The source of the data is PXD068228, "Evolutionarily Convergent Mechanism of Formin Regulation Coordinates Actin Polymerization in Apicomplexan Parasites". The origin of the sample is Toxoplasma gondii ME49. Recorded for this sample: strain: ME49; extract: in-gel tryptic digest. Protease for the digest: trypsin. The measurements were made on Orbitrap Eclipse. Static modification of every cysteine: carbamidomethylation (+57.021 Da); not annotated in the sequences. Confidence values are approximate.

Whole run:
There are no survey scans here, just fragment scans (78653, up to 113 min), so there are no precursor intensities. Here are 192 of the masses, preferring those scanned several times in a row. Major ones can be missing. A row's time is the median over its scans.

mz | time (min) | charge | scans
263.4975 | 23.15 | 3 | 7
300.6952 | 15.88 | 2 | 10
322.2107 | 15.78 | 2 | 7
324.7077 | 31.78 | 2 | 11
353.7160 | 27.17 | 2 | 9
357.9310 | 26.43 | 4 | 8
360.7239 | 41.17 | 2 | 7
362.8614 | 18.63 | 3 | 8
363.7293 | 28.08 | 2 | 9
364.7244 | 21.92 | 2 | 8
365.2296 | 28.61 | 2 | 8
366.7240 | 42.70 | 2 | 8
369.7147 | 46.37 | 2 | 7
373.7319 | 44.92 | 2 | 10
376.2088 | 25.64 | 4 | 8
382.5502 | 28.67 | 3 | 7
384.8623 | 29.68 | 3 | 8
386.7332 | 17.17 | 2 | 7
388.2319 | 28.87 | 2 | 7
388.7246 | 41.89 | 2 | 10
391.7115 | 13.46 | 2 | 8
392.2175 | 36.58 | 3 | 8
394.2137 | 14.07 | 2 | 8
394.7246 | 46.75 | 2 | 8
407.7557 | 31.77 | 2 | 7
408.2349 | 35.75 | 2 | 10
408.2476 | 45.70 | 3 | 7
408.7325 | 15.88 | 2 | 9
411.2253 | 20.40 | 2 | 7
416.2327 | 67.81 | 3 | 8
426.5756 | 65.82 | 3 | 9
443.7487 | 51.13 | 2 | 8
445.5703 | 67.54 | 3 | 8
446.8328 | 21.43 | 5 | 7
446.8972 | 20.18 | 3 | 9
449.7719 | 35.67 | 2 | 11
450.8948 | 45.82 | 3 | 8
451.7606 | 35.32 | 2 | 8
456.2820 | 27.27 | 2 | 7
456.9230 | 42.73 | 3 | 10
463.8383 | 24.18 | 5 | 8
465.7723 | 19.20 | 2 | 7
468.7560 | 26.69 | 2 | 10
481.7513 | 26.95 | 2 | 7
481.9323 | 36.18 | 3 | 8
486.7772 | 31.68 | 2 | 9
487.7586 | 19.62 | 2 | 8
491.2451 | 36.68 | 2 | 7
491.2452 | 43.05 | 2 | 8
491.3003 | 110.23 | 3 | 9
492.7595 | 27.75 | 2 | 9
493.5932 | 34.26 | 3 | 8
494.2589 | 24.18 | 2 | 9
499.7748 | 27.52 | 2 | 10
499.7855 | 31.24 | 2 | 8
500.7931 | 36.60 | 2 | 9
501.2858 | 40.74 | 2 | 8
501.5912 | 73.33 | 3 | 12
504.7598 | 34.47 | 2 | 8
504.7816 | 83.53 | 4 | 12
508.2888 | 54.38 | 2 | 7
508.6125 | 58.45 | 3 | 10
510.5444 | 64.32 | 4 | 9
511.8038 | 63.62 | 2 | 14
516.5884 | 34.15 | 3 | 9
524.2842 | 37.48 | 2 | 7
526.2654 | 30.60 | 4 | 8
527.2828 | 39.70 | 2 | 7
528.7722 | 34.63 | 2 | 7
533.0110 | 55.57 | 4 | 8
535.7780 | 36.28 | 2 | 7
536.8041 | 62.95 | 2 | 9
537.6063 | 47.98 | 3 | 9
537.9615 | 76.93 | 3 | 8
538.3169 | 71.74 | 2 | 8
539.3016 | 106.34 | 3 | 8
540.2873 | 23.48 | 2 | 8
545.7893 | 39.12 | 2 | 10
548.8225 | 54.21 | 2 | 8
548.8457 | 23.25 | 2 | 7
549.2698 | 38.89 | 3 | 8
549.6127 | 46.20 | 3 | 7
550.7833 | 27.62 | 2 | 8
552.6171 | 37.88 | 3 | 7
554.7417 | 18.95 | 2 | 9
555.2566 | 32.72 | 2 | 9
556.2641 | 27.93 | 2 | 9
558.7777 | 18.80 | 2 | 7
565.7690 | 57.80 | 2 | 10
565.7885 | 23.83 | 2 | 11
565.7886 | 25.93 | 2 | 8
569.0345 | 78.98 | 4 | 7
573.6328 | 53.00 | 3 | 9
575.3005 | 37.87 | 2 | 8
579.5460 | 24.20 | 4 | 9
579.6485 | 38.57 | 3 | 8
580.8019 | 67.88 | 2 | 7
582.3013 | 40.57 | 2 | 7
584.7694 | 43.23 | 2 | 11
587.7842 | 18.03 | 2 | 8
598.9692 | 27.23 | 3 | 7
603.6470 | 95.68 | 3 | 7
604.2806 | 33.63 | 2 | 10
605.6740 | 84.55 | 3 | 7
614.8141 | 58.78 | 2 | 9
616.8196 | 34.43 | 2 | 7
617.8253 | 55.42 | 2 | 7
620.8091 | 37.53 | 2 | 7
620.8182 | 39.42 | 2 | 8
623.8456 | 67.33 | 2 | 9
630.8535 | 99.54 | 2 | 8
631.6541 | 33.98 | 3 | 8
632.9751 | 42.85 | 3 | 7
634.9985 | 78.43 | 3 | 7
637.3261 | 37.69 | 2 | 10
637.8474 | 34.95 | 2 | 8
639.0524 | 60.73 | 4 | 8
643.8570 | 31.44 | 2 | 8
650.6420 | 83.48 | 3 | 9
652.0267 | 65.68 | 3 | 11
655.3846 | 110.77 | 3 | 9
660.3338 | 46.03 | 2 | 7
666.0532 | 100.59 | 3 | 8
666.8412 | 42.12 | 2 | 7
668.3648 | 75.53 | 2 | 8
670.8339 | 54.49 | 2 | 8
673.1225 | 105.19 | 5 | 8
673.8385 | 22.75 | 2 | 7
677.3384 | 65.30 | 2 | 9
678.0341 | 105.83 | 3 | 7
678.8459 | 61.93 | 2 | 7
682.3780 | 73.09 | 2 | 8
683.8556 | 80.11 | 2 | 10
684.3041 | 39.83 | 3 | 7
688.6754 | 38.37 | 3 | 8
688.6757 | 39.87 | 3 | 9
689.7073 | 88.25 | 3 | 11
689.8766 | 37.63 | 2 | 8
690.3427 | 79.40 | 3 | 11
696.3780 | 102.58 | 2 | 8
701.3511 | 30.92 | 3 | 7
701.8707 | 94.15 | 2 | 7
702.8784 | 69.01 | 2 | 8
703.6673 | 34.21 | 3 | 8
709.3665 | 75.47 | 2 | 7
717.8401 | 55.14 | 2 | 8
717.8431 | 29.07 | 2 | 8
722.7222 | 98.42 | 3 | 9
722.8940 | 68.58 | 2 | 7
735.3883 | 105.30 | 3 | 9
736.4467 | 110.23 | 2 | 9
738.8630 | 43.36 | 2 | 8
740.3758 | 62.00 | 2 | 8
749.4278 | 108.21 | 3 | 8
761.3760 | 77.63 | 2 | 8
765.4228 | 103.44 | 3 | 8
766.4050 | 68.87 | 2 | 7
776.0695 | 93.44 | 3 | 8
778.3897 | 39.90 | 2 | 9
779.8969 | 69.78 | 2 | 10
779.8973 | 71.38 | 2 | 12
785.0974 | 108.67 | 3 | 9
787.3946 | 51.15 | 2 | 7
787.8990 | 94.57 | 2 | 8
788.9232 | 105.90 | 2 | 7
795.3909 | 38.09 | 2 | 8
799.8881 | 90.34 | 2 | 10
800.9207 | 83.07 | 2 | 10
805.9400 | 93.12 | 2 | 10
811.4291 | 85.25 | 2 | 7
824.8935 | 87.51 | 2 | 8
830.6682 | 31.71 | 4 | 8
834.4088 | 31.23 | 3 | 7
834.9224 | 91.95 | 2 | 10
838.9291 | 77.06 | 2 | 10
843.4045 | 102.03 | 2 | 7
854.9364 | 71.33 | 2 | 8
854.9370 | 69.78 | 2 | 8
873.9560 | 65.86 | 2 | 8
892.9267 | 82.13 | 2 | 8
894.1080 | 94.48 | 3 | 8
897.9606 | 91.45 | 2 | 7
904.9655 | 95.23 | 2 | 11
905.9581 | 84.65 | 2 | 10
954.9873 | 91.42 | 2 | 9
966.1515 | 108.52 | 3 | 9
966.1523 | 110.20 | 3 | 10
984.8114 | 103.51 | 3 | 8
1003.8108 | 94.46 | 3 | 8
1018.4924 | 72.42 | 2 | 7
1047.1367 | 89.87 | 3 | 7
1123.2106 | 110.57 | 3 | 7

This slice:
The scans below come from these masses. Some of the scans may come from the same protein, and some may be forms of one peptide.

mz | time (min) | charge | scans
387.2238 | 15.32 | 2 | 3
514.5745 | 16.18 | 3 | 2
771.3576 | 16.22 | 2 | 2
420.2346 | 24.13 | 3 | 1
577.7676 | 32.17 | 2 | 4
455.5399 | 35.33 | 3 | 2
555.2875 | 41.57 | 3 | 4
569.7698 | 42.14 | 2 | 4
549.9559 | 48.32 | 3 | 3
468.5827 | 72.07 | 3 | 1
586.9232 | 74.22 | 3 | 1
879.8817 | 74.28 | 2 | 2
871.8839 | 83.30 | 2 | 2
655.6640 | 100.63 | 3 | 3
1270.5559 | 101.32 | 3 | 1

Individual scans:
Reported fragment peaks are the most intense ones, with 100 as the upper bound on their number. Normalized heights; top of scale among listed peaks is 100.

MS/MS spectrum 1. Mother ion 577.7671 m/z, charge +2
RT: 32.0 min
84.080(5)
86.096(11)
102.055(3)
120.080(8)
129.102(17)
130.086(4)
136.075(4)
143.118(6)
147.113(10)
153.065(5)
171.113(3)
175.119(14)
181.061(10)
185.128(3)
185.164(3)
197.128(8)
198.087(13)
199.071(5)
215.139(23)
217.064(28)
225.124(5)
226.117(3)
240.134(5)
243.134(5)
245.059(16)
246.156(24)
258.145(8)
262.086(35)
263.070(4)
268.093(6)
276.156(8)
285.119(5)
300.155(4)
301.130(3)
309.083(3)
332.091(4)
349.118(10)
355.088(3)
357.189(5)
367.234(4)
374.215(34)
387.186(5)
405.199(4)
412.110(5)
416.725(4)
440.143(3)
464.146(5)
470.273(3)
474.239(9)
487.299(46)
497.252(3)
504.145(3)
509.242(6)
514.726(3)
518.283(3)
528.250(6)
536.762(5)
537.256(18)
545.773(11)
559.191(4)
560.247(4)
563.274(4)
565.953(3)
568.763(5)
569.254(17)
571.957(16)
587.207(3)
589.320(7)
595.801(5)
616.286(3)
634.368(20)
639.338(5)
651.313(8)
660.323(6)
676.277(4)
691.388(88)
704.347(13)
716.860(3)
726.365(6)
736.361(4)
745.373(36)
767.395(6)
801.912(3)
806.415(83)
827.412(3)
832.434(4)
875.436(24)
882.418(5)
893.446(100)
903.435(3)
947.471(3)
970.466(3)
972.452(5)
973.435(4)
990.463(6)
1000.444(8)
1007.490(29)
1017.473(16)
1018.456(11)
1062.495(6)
Assignments: 175.119 = y1 +R, 246.156 = y2 +A, 374.215 = y3 +Q, 487.299 = y4 +L, 634.368 = y5 +F, 691.388 = y6 +G, 806.415 = y7 +D, 893.446 = y8 +S, 1007.490 = y9 +N, 262.086 = b2 +M[+15.9949]N, 349.118 = b3 +S, 464.146 = b4 +D, 357.189 = y3-NH3, 470.273 = y4-NH3, 875.436 = y8-H2O, 990.463 = y9-NH3, 198.087 = b2-CH4SO, 245.059 = b2-NH3, 285.119 = b3-CH4SO, 332.091 = b3-NH3, 504.145 = b5-NH3, 568.763 = precursor-H2O 2+, 569.254 = precursor-NH3 2+, 86.096 = L/I immonium, 120.080 = F immonium
Hits: {"M[+15.9949]NSDGFLQAR": "99%"}
Protein: Eukaryotic porin, putative (TGME49_218280, A0A125YIH2)

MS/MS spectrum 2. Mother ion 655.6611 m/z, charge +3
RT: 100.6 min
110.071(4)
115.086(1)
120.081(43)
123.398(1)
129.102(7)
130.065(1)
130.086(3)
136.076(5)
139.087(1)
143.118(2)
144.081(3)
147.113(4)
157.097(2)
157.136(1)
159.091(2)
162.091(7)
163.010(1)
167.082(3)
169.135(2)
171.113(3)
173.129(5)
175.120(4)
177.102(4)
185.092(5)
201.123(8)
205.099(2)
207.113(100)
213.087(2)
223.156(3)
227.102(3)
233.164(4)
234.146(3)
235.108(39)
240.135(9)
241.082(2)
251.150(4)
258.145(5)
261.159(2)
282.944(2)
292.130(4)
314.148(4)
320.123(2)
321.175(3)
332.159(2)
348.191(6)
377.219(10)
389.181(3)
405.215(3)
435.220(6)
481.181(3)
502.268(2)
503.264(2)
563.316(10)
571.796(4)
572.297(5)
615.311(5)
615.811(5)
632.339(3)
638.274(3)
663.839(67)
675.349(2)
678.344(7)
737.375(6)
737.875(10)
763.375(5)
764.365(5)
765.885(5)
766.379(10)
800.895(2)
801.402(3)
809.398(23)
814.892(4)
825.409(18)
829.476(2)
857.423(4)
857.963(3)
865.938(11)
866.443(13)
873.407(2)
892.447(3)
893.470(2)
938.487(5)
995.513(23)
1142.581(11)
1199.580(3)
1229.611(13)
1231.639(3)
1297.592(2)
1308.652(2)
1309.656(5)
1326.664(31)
Assignments: 147.113 = y1 +K, 234.146 = y2 +S, 321.175 = y3 +S, 563.316 = y5 +KN, 678.344 = y6 +D, 825.409 = y7 +F, 938.487 = y8 +L, 995.513 = y9 +G, 1142.581 = y10 +F, 571.796 = y10 2+, 1229.611 = y11 +S, 615.311 = y11 2+, 1326.664 = y12 +P, 663.839 = y12 2+, 737.375 = y13 2+ +F, 809.398 = y15 2+ +SG, 865.938 = y16 2+ +L, 235.108 = b2 +SF, 348.191 = b3 +L, 435.220 = b4 +S, 765.885 = b14 2+, 129.102 = y1-H2O, 130.086 = y1-NH3, 1308.652 = y12-H2O, 1309.656 = y12-NH3, 800.895 = y15-NH3 2+, 857.423 = b16-H2O 2+, 207.113 = a2, 143.118 = internal GL-CO, 157.097 = internal PS-CO, 167.082 = internal PS-H2O, 171.113 = internal GL, 173.129 = internal LS-CO, 185.092 = internal PS, 201.123 = internal LS, 233.164 = internal FL-CO, 240.135 = internal LSG-H2O, 258.145 = internal LSG, 261.159 = internal FL, 292.130 = internal SGF, 314.148 = internal FPS-H2O, 332.159 = internal FPS, 389.181 = internal SGFP, 405.215 = internal FLSG, 502.268 = internal PSFGL, 120.081 = F immonium, 572.297 = y10 2+ 13C, 615.811 = y11 2+ 13C, 737.875 = y13 2+ 13C, 801.402 = y15-NH3 2+ 13C, 866.443 = y16 2+ 13C
Hits: {"SFLSGFPSFGLFDKNSSK": "99%"}
Protein: Eukaryotic porin, putative (TGME49_218280, A0A125YIH2)

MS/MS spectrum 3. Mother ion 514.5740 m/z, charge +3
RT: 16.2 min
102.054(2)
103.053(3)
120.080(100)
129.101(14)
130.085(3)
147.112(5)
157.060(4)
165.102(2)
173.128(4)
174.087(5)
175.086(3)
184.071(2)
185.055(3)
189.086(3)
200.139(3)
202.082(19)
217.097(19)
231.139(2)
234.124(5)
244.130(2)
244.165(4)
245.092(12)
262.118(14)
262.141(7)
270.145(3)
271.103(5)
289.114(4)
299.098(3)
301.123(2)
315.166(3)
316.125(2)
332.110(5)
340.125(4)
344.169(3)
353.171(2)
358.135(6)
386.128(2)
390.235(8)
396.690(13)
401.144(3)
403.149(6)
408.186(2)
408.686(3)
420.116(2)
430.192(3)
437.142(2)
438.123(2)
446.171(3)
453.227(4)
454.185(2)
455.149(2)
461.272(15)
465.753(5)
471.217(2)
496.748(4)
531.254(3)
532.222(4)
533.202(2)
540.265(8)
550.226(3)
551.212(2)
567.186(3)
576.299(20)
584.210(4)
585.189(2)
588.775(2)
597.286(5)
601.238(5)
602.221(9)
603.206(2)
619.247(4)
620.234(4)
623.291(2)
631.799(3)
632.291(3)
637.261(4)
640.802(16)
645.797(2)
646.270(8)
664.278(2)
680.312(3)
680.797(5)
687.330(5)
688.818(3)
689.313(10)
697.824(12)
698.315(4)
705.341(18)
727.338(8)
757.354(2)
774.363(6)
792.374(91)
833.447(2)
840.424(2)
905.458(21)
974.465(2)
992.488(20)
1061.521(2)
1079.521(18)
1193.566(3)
Assignments: 147.112 = y1 +K, 262.141 = y2 +D, 390.235 = y3 +K, 461.272 = y4 +A, 231.139 = y4 2+, 576.299 = y5 +D, 705.341 = y6 +E, 353.171 = y6 2+, 792.374 = y7 +S, 396.690 = y7 2+, 905.458 = y8 +I, 992.488 = y9 +S, 496.748 = y9 2+, 1079.521 = y10 +S, 540.265 = y10 2+, 1193.566 = y11 +N, 597.286 = y11 2+, 697.824 = y13 2+ +NS, 262.118 = b2 +FN, 550.226 = b5 +SNS, 637.261 = b6 +S, 129.101 = y1-H2O, 130.085 = y1-NH3, 244.130 = y2-H2O, 687.330 = y6-H2O, 344.169 = y6-H2O 2+, 774.363 = y7-H2O, 1061.521 = y10-H2O, 531.254 = y10-H2O 2+, 588.775 = y11-NH3 2+, 631.799 = y12-H2O 2+, 632.291 = y12-NH3 2+, 688.818 = y13-H2O 2+, 245.092 = b2-NH3, 446.171 = b4-NH3, 533.202 = b5-NH3, 619.247 = b6-H2O, 620.234 = b6-NH3, 234.124 = a2, 174.087 = internal NS-CO, 184.071 = internal NS-H2O, 200.139 = internal AK, 202.082 = internal NS, 271.103 = internal SNS-H2O, 289.114 = internal SNS, 315.166 = internal DAK, 316.125 = internal NSN, 332.110 = internal SED, 403.149 = internal SEDA, 430.192 = internal DAKD, 102.054 = E immonium, 120.080 = F immonium
Hits: {"FNSNSSISEDAKDK": "99%"}
Protein: Eukaryotic porin, putative (TGME49_218280, A0A125YIH2)

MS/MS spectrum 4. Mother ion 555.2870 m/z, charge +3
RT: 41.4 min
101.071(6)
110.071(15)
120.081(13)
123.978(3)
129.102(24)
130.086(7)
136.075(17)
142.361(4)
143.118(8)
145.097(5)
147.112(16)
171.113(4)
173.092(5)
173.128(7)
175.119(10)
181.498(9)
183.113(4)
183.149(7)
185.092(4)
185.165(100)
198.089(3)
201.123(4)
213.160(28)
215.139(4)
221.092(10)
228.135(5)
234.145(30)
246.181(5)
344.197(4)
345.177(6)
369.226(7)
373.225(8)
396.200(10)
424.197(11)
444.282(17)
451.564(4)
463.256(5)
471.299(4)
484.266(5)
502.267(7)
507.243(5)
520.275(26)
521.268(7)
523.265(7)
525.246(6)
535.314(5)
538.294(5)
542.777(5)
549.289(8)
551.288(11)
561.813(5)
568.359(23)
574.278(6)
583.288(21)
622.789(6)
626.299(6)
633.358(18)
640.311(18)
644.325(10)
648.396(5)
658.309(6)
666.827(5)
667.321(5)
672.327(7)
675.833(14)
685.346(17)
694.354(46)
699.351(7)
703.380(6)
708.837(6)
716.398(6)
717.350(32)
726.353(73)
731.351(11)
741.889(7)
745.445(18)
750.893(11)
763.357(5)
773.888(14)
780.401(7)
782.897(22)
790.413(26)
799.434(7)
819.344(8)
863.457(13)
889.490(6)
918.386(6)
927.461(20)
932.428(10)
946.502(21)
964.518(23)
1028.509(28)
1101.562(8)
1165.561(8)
Assignments: 147.112 = y1 +K, 234.145 = y2 +S, 463.256 = y4 +TQ, 520.275 = y5 +G, 633.358 = y6 +L, 780.401 = y7 +M[+15.9949], 927.461 = y8 +F, 1028.509 = y9 +T, 1165.561 = y10 +H, 583.288 = y10 2+, 640.311 = y11 2+ +N, 675.833 = y12 2+ +A, 726.353 = y13 2+ +T, 782.897 = y14 2+ +L, 213.160 = b2 +VL, 129.102 = y1-H2O, 130.086 = y1-NH3, 344.197 = y3-H2O, 345.177 = y3-NH3, 173.092 = y3-NH3 2+, 502.267 = y5-H2O, 716.398 = y7-CH4SO, 763.357 = y7-NH3, 964.518 = y9-CH4SO, 551.288 = y10-CH4SO 2+, 574.278 = y10-H2O 2+, 666.827 = y12-H2O 2+, 667.321 = y12-NH3 2+, 694.354 = y13-CH4SO 2+, 717.350 = y13-H2O 2+, 750.893 = y14-CH4SO 2+, 773.888 = y14-H2O 2+, 507.243 = b9-H2O 2+, 185.165 = a2, 549.289 = precursor-H2O 3+, 143.118 = internal LG-CO, 171.113 = internal LG, 215.139 = internal LT, 424.197 = internal TANH, 101.071 = Q immonium, 110.071 = H immonium, 120.081 = F immonium
Hits: {"VLTANHTFM[+15.9949]LGTQSK": "99%"}
Protein: Eukaryotic porin, putative (TGME49_218280, A0A125YIH2)

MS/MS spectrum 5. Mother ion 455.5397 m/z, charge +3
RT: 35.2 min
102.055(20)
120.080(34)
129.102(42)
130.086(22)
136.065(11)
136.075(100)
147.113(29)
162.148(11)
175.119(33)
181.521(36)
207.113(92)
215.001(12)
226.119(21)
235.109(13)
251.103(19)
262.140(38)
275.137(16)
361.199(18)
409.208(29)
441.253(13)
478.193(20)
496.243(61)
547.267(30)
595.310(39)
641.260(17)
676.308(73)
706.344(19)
Assignments: 147.113 = y1 +K, 262.140 = y2 +D, 409.208 = y3 +F, 496.243 = y4 +S, 595.310 = y5 +V, 478.193 = b4, 641.260 = b5 +Y, 129.102 = y1-H2O, 130.086 = y1-NH3, 706.344 = y6-H2O, 226.119 = b2-H2O, 207.113 = internal SF-CO, 235.109 = internal SF, 102.055 = E immonium, 120.080 = F immonium, 136.075 = Y immonium
Hits: {"DKSM[+15.9949]YEVSFDK": "99%"}
Protein: Eukaryotic porin, putative (TGME49_218280, A0A125YIH2)

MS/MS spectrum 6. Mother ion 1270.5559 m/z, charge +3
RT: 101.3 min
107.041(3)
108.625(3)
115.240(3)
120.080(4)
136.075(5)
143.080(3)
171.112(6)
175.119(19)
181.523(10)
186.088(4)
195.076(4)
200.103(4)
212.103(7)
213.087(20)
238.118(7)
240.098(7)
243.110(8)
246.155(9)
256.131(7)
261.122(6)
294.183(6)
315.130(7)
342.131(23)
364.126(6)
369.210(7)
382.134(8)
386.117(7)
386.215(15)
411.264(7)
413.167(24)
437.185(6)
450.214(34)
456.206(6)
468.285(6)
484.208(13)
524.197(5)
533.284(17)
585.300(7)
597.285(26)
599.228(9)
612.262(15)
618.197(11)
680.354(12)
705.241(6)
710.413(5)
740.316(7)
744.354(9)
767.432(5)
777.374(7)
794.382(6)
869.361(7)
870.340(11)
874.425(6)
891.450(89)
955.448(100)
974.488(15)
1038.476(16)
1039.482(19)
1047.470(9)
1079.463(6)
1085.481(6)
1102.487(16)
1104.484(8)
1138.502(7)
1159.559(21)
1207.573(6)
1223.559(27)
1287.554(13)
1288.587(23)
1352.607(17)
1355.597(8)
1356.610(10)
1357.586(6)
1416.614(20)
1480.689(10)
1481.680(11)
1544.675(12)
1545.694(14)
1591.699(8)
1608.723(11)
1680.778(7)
Assignments: 175.119 = y1 +R, 246.155 = y2 +A, 450.214 = y4 +GM[+15.9949], 597.285 = y5 +F, 744.354 = y6 +F, 955.448 = y8 +PN, 1102.487 = y9 +M[+15.9949], 1287.554 = y11 +GQ, 1416.614 = y12 +E, 1544.675 = y13 +Q, 1355.597 = b13, 386.215 = y4-CH4SO, 533.284 = y5-CH4SO, 680.354 = y6-CH4SO, 891.450 = y8-CH4SO, 1223.559 = y11-CH4SO, 1352.607 = y12-CH4SO, 1608.723 = y14-CH4SO, 386.117 = b4-H2O, 238.118 = internal GPT-H2O, 256.131 = internal GPT, 315.130 = internal QEG, 342.131 = internal EPD, 411.264 = internal PTLV, 413.167 = internal PDEA, 484.208 = internal PDEAA, 612.262 = internal PDEAAQ, 120.080 = F immonium, 136.075 = Y immonium, 1356.610 = b13 13C
Hits: {"EGGCSYSFGPTLVIGEPDEAAQQEGQM[+15.9949]PNFFGM[+15.9949]AR": "90%"}
Protein: Eukaryotic porin, putative (TGME49_218280, A0A125YIH2)

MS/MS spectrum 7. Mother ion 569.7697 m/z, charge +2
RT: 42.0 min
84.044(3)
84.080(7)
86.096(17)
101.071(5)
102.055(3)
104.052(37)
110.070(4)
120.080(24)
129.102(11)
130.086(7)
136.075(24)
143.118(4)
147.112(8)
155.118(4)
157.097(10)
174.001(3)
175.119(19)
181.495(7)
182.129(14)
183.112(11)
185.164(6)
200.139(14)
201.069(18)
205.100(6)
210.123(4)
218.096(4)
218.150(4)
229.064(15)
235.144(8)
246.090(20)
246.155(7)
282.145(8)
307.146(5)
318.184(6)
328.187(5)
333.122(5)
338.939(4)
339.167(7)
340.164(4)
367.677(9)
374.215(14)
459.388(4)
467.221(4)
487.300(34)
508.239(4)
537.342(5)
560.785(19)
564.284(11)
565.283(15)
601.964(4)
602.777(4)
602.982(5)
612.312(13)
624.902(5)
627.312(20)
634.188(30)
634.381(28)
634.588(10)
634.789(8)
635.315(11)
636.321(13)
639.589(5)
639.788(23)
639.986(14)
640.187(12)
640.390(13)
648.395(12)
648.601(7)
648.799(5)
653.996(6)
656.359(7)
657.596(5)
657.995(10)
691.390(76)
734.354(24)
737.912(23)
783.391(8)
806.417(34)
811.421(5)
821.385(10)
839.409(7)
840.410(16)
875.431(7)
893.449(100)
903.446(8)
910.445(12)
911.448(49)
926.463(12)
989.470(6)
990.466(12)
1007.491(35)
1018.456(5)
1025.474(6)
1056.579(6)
Relative to scan 1, the neutral mass is about 15.99 Da lighter. The peaks in common include scan 1's y1, y2, y3, y4, y6, y7, y8 and y9. Shifted by that mass: scan 1's b2 to 246.090, b3 to 333.122.
Assignments: 175.119 = y1 +R, 246.155 = y2 +A, 374.215 = y3 +Q, 487.300 = y4 +L, 691.390 = y6 +GF, 806.417 = y7 +D, 893.449 = y8 +S, 1007.491 = y9 +N, 246.090 = b2 +MN, 333.122 = b3 +S, 875.431 = y8-H2O, 990.466 = y9-NH3, 229.064 = b2-NH3, 218.096 = a2, 318.184 = internal GFL, 84.044 = Q-NH3 immonium, 86.096 = L/I immonium, 101.071 = Q immonium, 104.052 = M immonium, 120.080 = F immonium
Hits: {"MNSDGFLQAR": "99%"}
Protein: Eukaryotic porin, putative (TGME49_218280, A0A125YIH2)

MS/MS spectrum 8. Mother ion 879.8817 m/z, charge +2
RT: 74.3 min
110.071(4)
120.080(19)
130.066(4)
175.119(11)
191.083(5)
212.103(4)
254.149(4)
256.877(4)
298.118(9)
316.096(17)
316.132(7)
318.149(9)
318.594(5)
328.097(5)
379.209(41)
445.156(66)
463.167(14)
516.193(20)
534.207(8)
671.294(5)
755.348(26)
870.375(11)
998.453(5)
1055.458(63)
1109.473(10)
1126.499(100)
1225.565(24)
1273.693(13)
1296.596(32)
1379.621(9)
Assignments: 175.119 = y1 +R, 379.209 = y3 +GF, 755.348 = y6 +NFD, 870.375 = y7 +D, 1055.458 = y9 +GQ, 1126.499 = y10 +A, 1225.565 = y11 +V, 1296.596 = y12 +A, 316.132 = b2 +EW, 463.167 = b3 +M[+15.9949], 534.207 = b4 +A, 1109.473 = y10-NH3, 298.118 = b2-H2O, 445.156 = b3-H2O, 516.193 = b4-H2O, 318.149 = internal M[+15.9949]AV, 120.080 = F immonium
Hits: {"EWM[+15.9949]AVAGQDNFDGFR": "99%"}
Protein: Eukaryotic porin, putative (TGME49_218280, A0A125YIH2)

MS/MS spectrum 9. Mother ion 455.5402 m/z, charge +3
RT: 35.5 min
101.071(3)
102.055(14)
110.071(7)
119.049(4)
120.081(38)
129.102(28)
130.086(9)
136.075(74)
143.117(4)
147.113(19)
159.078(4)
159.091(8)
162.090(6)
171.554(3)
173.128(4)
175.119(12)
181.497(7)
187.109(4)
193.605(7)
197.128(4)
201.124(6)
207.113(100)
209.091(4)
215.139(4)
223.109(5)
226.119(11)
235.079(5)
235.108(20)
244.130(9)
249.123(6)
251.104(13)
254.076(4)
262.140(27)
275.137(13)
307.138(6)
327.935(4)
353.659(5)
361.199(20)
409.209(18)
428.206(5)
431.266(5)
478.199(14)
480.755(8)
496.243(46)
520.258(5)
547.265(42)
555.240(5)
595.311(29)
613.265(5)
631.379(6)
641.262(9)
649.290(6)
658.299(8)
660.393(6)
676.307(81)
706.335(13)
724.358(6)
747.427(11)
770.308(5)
Same precursor as scan 5 and at about the same time. Shared peaks include that scan's b4, b5, y1, y2, y3, y4 and y5.
Assignments: 147.113 = y1 +K, 262.140 = y2 +D, 409.209 = y3 +F, 496.243 = y4 +S, 595.311 = y5 +V, 724.358 = y6 +E, 244.130 = b2 +DK, 478.199 = b4 +SM[+15.9949], 641.262 = b5 +Y, 770.308 = b6 +E, 129.102 = y1-H2O, 130.086 = y1-NH3, 706.335 = y6-H2O, 226.119 = b2-H2O, 613.265 = a5, 102.055 = E immonium, 120.081 = F immonium, 136.075 = Y immonium
Hits: {"DKSM[+15.9949]YEVSFDK": "99%"}
Protein: Eukaryotic porin, putative (TGME49_218280, A0A125YIH2)

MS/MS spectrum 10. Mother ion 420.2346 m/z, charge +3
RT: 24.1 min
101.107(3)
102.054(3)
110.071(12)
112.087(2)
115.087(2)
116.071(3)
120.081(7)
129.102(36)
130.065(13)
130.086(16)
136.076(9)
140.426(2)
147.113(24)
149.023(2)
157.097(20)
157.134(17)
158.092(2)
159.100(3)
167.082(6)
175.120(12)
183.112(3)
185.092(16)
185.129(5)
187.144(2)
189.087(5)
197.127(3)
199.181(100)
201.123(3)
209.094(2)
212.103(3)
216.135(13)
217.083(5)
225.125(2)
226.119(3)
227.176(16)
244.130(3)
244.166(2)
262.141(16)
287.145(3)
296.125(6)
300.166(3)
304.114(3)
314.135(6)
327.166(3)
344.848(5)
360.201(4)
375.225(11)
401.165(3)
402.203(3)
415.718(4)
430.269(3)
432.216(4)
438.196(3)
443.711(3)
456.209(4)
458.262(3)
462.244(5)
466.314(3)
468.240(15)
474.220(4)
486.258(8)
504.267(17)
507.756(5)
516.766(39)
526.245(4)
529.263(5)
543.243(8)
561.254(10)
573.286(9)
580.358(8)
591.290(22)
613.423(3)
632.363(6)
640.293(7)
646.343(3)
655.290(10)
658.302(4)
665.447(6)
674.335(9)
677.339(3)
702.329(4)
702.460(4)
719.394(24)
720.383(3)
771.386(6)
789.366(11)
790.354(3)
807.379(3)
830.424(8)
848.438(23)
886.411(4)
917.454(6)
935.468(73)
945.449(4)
Assignments: 147.113 = y1 +K, 262.141 = y2 +D, 375.225 = y3 +L, 504.267 = y4 +E, 632.363 = y5 +K, 719.394 = y6 +S, 360.201 = y6 2+, 848.438 = y7 +E, 935.468 = y8 +S, 468.240 = y8 2+, 516.766 = y9 2+ +P, 344.848 = y9 3+, 227.176 = b2 +LI, 129.102 = y1-H2O, 130.086 = y1-NH3, 244.130 = y2-H2O, 486.258 = y4-H2O, 830.424 = y7-H2O, 415.718 = y7-H2O 2+, 917.454 = y8-H2O, 507.756 = y9-H2O 2+, 199.181 = a2, 157.097 = internal PS-CO, 167.082 = internal PS-H2O, 185.092 = internal PS, 189.087 = internal SE-CO, 216.135 = internal SK, 217.083 = internal SE, 296.125 = internal PSE-H2O, 304.114 = internal SES, 314.135 = internal PSE, 401.165 = internal PSES, 458.262 = internal SKEL, 474.220 = internal ESKE, 529.263 = internal PSESK, 658.302 = internal PSESKE, 101.107 = K immonium, 102.054 = E immonium
Hits: {"LIPSESKELDK": "99%"}
Protein: Eukaryotic porin, putative (TGME49_218280, A0A125YIH2)

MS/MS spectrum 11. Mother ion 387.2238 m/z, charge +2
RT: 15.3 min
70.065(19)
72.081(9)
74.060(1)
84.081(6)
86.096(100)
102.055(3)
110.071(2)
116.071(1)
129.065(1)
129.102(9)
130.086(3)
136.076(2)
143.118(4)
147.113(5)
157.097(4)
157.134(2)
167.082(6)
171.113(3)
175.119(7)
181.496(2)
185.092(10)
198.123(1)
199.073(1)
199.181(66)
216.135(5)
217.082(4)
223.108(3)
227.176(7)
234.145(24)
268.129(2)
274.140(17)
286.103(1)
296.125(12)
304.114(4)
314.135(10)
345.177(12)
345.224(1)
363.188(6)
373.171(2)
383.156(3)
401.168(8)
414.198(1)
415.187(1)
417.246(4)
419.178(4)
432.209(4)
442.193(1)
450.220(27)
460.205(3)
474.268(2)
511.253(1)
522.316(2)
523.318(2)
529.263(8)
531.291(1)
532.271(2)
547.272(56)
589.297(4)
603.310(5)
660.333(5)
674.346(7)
Compared with scan 10, the neutral mass is about 485.25 Da lighter. Shared peaks include that scan's b2 and y1. Moved by the same mass, divided by the ion's charge: scan 10's y6 to 234.145 (y2 here), y7 to 363.188 (y3 here), y8 to 450.220 (y4 here), y9 2+ to 274.140 (y5 2+ here).
Assignments: 147.113 = y1 +K, 234.145 = y2 +S, 363.188 = y3 +E, 450.220 = y4 +S, 547.272 = y5 +P, 274.140 = y5 2+, 227.176 = b2 +LI, 129.102 = y1-H2O, 130.086 = y1-NH3, 216.135 = y2-H2O, 345.177 = y3-H2O, 432.209 = y4-H2O, 529.263 = y5-H2O, 199.181 = a2, 157.097 = internal PS-CO, 167.082 = internal PS-H2O, 185.092 = internal PS, 199.073 = internal SE-H2O, 217.082 = internal SE, 286.103 = internal SES-H2O, 296.125 = internal PSE-H2O, 304.114 = internal SES, 314.135 = internal PSE, 401.168 = internal PSES, 70.065 = P immonium, 84.081 = K-NH3 immonium, 86.096 = L/I immonium, 102.055 = E immonium
Hits: {"LIPSESK": "99%"}
Protein: Eukaryotic porin, putative (TGME49_218280, A0A125YIH2)
Probably mixed in: VAADIER (2+, m/z 387.21): 171.113 = b2, 175.119 = y1, 417.246 = y3, 532.271 = y4, 603.310 = y5, 674.346 = y6

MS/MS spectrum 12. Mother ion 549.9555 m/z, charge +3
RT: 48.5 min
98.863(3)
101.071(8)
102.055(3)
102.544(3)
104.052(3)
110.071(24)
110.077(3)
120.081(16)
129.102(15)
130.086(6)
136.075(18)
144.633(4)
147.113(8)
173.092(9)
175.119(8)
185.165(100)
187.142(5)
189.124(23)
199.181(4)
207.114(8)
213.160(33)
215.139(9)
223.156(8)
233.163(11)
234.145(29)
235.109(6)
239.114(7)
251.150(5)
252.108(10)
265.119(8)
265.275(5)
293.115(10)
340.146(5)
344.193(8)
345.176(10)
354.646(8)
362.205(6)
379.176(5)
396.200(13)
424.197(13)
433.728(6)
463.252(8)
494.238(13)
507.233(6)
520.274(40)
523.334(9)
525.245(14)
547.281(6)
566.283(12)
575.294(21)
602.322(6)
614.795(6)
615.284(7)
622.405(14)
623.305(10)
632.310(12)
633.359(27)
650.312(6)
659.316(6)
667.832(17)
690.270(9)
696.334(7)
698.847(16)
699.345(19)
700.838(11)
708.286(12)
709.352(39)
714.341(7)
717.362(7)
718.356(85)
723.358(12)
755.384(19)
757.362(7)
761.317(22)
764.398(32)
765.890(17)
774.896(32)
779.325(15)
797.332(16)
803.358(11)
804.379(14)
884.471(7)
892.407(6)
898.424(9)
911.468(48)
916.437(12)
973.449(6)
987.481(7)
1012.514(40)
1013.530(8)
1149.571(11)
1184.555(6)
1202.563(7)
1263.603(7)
Relative to scan 4, the neutral mass is about 15.99 Da lighter. Shared peaks include scan 4's b2, y1, y2, y4, y5 and y6. Moved by the same mass, divided by the ion's charge: that scan's y7 to 764.398, y8 to 911.468, y9 to 1012.514, y10 to 1149.571, y10 2+ to 575.294.
Assignments: 147.113 = y1 +K, 234.145 = y2 +S, 362.205 = y3 +Q, 463.252 = y4 +T, 520.274 = y5 +G, 633.359 = y6 +L, 764.398 = y7 +M, 911.468 = y8 +F, 1012.514 = y9 +T, 1149.571 = y10 +H, 575.294 = y10 2+, 1263.603 = y11 +N, 632.310 = y11 2+, 667.832 = y12 2+ +A, 718.356 = y13 2+ +T, 774.896 = y14 2+ +L, 213.160 = b2 +VL, 884.471 = b8, 129.102 = y1-H2O, 130.086 = y1-NH3, 344.193 = y3-H2O, 345.176 = y3-NH3, 173.092 = y3-NH3 2+, 566.283 = y10-H2O 2+, 623.305 = y11-H2O 2+, 659.316 = y12-NH3 2+, 709.352 = y13-H2O 2+, 765.890 = y14-H2O 2+, 433.728 = b8-H2O 2+, 699.345 = b13-NH3 2+, 185.165 = a2, 187.142 = internal LT-CO, 215.139 = internal LT, 239.114 = internal HT, 252.108 = internal NH, 424.197 = internal TANH, 101.071 = Q immonium, 104.052 = M immonium, 110.071 = H immonium, 120.081 = F immonium
Hits: {"VLTANHTFMLGTQSK": "99%"}
Protein: Eukaryotic porin, putative (TGME49_218280, A0A125YIH2)

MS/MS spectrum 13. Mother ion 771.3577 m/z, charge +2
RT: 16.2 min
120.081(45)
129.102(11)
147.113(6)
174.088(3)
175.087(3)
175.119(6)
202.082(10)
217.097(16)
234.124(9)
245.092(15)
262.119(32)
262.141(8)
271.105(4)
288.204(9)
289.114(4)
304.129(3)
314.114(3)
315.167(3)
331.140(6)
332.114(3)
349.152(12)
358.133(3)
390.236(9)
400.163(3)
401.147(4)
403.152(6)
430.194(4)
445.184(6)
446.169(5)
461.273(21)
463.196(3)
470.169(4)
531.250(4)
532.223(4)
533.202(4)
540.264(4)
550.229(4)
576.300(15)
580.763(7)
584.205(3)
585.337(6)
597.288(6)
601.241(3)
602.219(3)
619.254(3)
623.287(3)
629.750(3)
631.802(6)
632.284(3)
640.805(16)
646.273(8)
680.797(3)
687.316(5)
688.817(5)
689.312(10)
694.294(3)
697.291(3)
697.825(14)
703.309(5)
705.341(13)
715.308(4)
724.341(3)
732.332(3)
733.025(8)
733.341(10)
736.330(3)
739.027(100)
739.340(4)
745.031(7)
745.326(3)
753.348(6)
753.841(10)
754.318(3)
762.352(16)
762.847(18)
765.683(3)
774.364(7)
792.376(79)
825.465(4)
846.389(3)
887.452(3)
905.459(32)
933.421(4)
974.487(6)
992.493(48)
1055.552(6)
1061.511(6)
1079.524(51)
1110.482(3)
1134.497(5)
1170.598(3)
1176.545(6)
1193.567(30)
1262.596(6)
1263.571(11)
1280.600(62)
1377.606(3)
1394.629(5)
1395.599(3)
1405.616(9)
The same neutral mass as scan 3, in a different charge state and at about the same time. Shared peaks include scan 3's y7, y8, y9, y10, y10 2+, y11, y11 2+ and y13 2+.
Assignments: 147.113 = y1 +K, 262.141 = y2 +D, 390.236 = y3 +K, 461.273 = y4 +A, 576.300 = y5 +D, 705.341 = y6 +E, 792.376 = y7 +S, 905.459 = y8 +I, 992.493 = y9 +S, 1079.524 = y10 +S, 540.264 = y10 2+, 1193.567 = y11 +N, 597.288 = y11 2+, 640.805 = y12 2+ +S, 1394.629 = y13 +N, 697.825 = y13 2+, 262.119 = b2 +FN, 349.152 = b3 +S, 463.196 = b4 +N, 550.229 = b5 +S, 1395.599 = b13, 129.102 = y1-H2O, 774.364 = y7-H2O, 887.452 = y8-H2O, 974.487 = y9-H2O, 1061.511 = y10-H2O, 1176.545 = y11-NH3, 1262.596 = y12-H2O, 631.802 = y12-H2O 2+, 688.817 = y13-H2O 2+, 245.092 = b2-NH3, 331.140 = b3-H2O, 445.184 = b4-H2O, 446.169 = b4-NH3, 533.202 = b5-NH3, 619.254 = b6-H2O, 732.332 = b7-H2O, 632.284 = b12-NH3 2+, 1377.606 = b13-H2O, 234.124 = a2, 762.352 = precursor-H2O 2+, 762.847 = precursor-NH3 2+, 174.088 = internal NS-CO, 202.082 = internal NS, 271.105 = internal SNS-H2O, 289.114 = internal SNS, 315.167 = internal DAK, 430.194 = internal DAKD, 120.081 = F immonium
Hits: {"FNSNSSISEDAKDK": "99%"}
Protein: Eukaryotic porin, putative (TGME49_218280, A0A125YIH2)

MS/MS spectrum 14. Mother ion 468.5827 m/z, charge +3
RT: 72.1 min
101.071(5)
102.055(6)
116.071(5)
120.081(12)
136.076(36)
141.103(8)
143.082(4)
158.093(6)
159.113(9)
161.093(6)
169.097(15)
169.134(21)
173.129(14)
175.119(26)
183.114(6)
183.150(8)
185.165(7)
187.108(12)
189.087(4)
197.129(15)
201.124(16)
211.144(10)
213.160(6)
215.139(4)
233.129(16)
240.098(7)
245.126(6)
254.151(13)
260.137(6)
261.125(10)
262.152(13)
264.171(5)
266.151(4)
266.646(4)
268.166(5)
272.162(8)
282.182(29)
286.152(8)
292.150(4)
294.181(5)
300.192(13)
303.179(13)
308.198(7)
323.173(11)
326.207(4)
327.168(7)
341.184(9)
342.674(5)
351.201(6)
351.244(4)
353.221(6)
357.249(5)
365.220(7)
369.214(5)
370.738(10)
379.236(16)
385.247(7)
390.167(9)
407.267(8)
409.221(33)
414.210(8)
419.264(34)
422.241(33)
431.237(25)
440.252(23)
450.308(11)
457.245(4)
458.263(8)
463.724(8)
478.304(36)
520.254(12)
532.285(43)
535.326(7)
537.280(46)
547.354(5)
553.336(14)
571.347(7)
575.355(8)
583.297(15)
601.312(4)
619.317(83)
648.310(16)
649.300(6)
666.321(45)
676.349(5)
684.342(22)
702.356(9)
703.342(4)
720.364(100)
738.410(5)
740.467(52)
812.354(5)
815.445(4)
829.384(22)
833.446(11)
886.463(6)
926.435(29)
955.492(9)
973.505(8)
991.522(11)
Assignments: 175.119 = y1 +R, 262.152 = y2 +S, 409.221 = y3 +F, 537.280 = y4 +Q, 666.321 = y5 +E, 829.384 = y6 +Y, 926.435 = y7 +P, 463.724 = y7 2+, 169.097 = b2 +AP, 282.182 = b3 +I, 379.236 = b4 +P, 478.304 = b5 +V, 575.355 = b6 +P, 158.093 = y1-NH3, 245.126 = y2-NH3, 520.254 = y4-NH3, 260.137 = y4-H2O 2+, 648.310 = y5-H2O, 649.300 = y5-NH3, 812.354 = y6-NH3, 264.171 = b3-H2O, 141.103 = a2, 450.308 = a5, 294.181 = internal PVP, 308.198 = internal PIP, 390.167 = internal PYE, 407.267 = internal PIPV, 457.245 = internal PVPY, 101.071 = Q immonium, 102.055 = E immonium, 120.081 = F immonium, 136.076 = Y immonium
Hits: {"APIPVPYEQFSR": "99%"}
Protein: Eukaryotic porin, putative (TGME49_218280, A0A125YIH2)
Probably mixed in: LSVLSAITSTQQR (3+, m/z 468.60): 201.124 = b2, 300.192 = b3, 303.179 = y2, 431.237 = y3, 532.285 = y4, 571.347 = b6, 619.317 = y5, 720.364 = y6, 833.446 = y7, 991.522 = y9

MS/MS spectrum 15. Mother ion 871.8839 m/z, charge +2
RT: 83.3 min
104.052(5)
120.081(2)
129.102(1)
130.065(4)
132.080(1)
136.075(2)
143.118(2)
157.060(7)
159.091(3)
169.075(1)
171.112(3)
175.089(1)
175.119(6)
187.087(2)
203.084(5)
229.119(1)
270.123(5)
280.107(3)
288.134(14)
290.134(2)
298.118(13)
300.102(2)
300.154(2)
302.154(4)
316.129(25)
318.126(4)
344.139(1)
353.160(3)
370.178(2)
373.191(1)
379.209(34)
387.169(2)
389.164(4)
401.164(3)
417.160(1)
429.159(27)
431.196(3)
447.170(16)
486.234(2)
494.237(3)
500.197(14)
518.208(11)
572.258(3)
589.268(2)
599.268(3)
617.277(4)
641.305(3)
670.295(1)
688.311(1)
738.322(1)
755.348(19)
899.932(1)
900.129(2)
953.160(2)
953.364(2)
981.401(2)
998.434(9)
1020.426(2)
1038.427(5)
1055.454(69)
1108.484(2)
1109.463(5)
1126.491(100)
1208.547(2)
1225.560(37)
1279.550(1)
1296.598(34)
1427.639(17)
Compared with scan 8, the neutral mass is about 16.00 Da lighter. Recurring here: scan 8's b2, y1, y3, y6, y9, y10, y11 and y12. Shifted by that mass: scan 8's b3 to 447.170, b4 to 518.208.
Assignments: 175.119 = y1 +R, 379.209 = y3 +GF, 494.237 = y4 +D, 641.305 = y5 +F, 755.348 = y6 +N, 998.434 = y8 +QD, 1055.454 = y9 +G, 1126.491 = y10 +A, 1225.560 = y11 +V, 1296.598 = y12 +A, 1427.639 = y13 +M, 316.129 = b2 +EW, 447.170 = b3 +M, 518.208 = b4 +A, 617.277 = b5 +V, 688.311 = b6 +A, 738.322 = y6-NH3, 981.401 = y8-NH3, 1038.427 = y9-NH3, 1108.484 = y10-H2O, 1109.463 = y10-NH3, 298.118 = b2-H2O, 429.159 = b3-H2O, 500.197 = b4-H2O, 599.268 = b5-H2O, 288.134 = a2, 143.118 = internal AV-CO, 171.112 = internal AV, 175.089 = internal MA-CO, 203.084 = internal MA, 290.134 = internal WM-CO, 302.154 = internal MAV, 318.126 = internal WM, 373.191 = internal MAVA, 389.164 = internal WMA, 104.052 = M immonium, 120.081 = F immonium, 159.091 = W immonium
Hits: {"EWMAVAGQDNFDGFR": "99%"}
Protein: Eukaryotic porin, putative (TGME49_218280, A0A125YIH2)

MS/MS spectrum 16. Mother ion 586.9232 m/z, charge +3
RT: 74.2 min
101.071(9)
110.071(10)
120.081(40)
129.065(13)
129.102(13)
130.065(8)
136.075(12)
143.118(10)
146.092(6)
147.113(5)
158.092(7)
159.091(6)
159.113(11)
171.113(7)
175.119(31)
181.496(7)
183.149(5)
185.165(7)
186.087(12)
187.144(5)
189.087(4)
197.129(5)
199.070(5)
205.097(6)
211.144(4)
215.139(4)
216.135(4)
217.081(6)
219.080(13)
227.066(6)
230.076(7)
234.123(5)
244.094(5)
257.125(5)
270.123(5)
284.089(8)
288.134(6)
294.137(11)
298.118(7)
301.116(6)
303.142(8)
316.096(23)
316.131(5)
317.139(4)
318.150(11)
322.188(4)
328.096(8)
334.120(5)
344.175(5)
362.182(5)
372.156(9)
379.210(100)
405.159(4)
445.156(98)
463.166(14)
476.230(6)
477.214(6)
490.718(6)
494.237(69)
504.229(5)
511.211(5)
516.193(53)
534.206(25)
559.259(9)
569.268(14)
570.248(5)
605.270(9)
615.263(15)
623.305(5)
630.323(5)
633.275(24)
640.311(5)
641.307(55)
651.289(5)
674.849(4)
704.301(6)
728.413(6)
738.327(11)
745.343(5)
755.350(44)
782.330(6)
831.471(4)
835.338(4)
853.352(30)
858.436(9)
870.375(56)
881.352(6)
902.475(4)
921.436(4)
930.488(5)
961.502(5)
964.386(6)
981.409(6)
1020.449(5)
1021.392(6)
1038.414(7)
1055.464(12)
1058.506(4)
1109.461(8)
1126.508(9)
The same neutral mass as scan 8, in a different charge state and at about the same time. The peaks in common include scan 8's b3, b4, y1, y3, y6, y7, y9 and y10.
Assignments: 175.119 = y1 +R, 322.188 = y2 +F, 379.210 = y3 +G, 494.237 = y4 +D, 641.307 = y5 +F, 755.350 = y6 +N, 870.375 = y7 +D, 1055.464 = y9 +GQ, 1126.508 = y10 +A, 316.131 = b2 +EW, 463.166 = b3 +M[+15.9949], 534.206 = b4 +A, 633.275 = b5 +V, 704.301 = b6 +A, 158.092 = y1-NH3, 362.182 = y3-NH3, 476.230 = y4-H2O, 477.214 = y4-NH3, 623.305 = y5-H2O, 738.327 = y6-NH3, 853.352 = y7-NH3, 981.409 = y8-NH3, 490.718 = y8-H2O 2+, 1109.461 = y10-NH3, 298.118 = b2-H2O, 445.156 = b3-H2O, 516.193 = b4-H2O, 615.263 = b5-H2O, 640.311 = b6-CH4SO, 288.134 = a2, 129.065 = internal AG, 143.118 = internal AV-CO, 171.113 = internal AV, 186.087 = internal GQ, 205.097 = internal GF, 219.080 = internal M[+15.9949]A, 230.076 = internal DN, 244.094 = internal QD, 257.125 = internal AGQ, 301.116 = internal GQD, 318.150 = internal M[+15.9949]AV, 334.120 = internal WM[+15.9949], 372.156 = internal AGQD, 405.159 = internal WM[+15.9949]A, 504.229 = internal WM[+15.9949]AV, 101.071 = Q immonium, 120.081 = F immonium, 159.091 = W immonium
Hits: {"EWM[+15.9949]AVAGQDNFDGFR": "99%"}
Protein: Eukaryotic porin, putative (TGME49_218280, A0A125YIH2)

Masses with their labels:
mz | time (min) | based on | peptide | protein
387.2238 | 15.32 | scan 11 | LIPSESK | Eukaryotic porin, putative (A0A125YIH2)
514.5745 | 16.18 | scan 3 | FNSNSSISEDAKDK | Eukaryotic porin, putative (A0A125YIH2)
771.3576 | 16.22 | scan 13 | FNSNSSISEDAKDK | Eukaryotic porin, putative (A0A125YIH2)
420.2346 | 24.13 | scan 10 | LIPSESKELDK | Eukaryotic porin, putative (A0A125YIH2)
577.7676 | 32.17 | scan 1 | M[+15.9949]NSDGFLQAR | Eukaryotic porin, putative (A0A125YIH2)
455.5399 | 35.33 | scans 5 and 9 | DKSM[+15.9949]YEVSFDK | Eukaryotic porin, putative (A0A125YIH2)
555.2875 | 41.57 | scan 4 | VLTANHTFM[+15.9949]LGTQSK | Eukaryotic porin, putative (A0A125YIH2)
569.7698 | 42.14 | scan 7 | MNSDGFLQAR | Eukaryotic porin, putative (A0A125YIH2)
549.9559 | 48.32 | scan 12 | VLTANHTFMLGTQSK | Eukaryotic porin, putative (A0A125YIH2)
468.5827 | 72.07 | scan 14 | APIPVPYEQFSR | Eukaryotic porin, putative (A0A125YIH2)
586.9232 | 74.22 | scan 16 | EWM[+15.9949]AVAGQDNFDGFR | Eukaryotic porin, putative (A0A125YIH2)
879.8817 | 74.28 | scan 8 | EWM[+15.9949]AVAGQDNFDGFR | Eukaryotic porin, putative (A0A125YIH2)
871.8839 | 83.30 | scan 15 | EWMAVAGQDNFDGFR | Eukaryotic porin, putative (A0A125YIH2)
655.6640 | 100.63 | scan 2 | SFLSGFPSFGLFDKNSSK | Eukaryotic porin, putative (A0A125YIH2)
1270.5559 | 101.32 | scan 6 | EGGCSYSFGPTLVIGEPDEAAQQEGQM[+15.9949]PNFFGM[+15.9949]AR | Eukaryotic porin, putative (A0A125YIH2)

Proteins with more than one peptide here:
- Scans 1, 2, 3, 4, 5, 6, 7, 8, 9, 10, 11, 12, 13, 14, 15 and 16: 10 peptides of Eukaryotic porin, putative (TGME49_218280, A0A125YIH2). These scans cover residues 61-78, 142-152, 155-181, 191-250 and 263-285 of its 466 residues.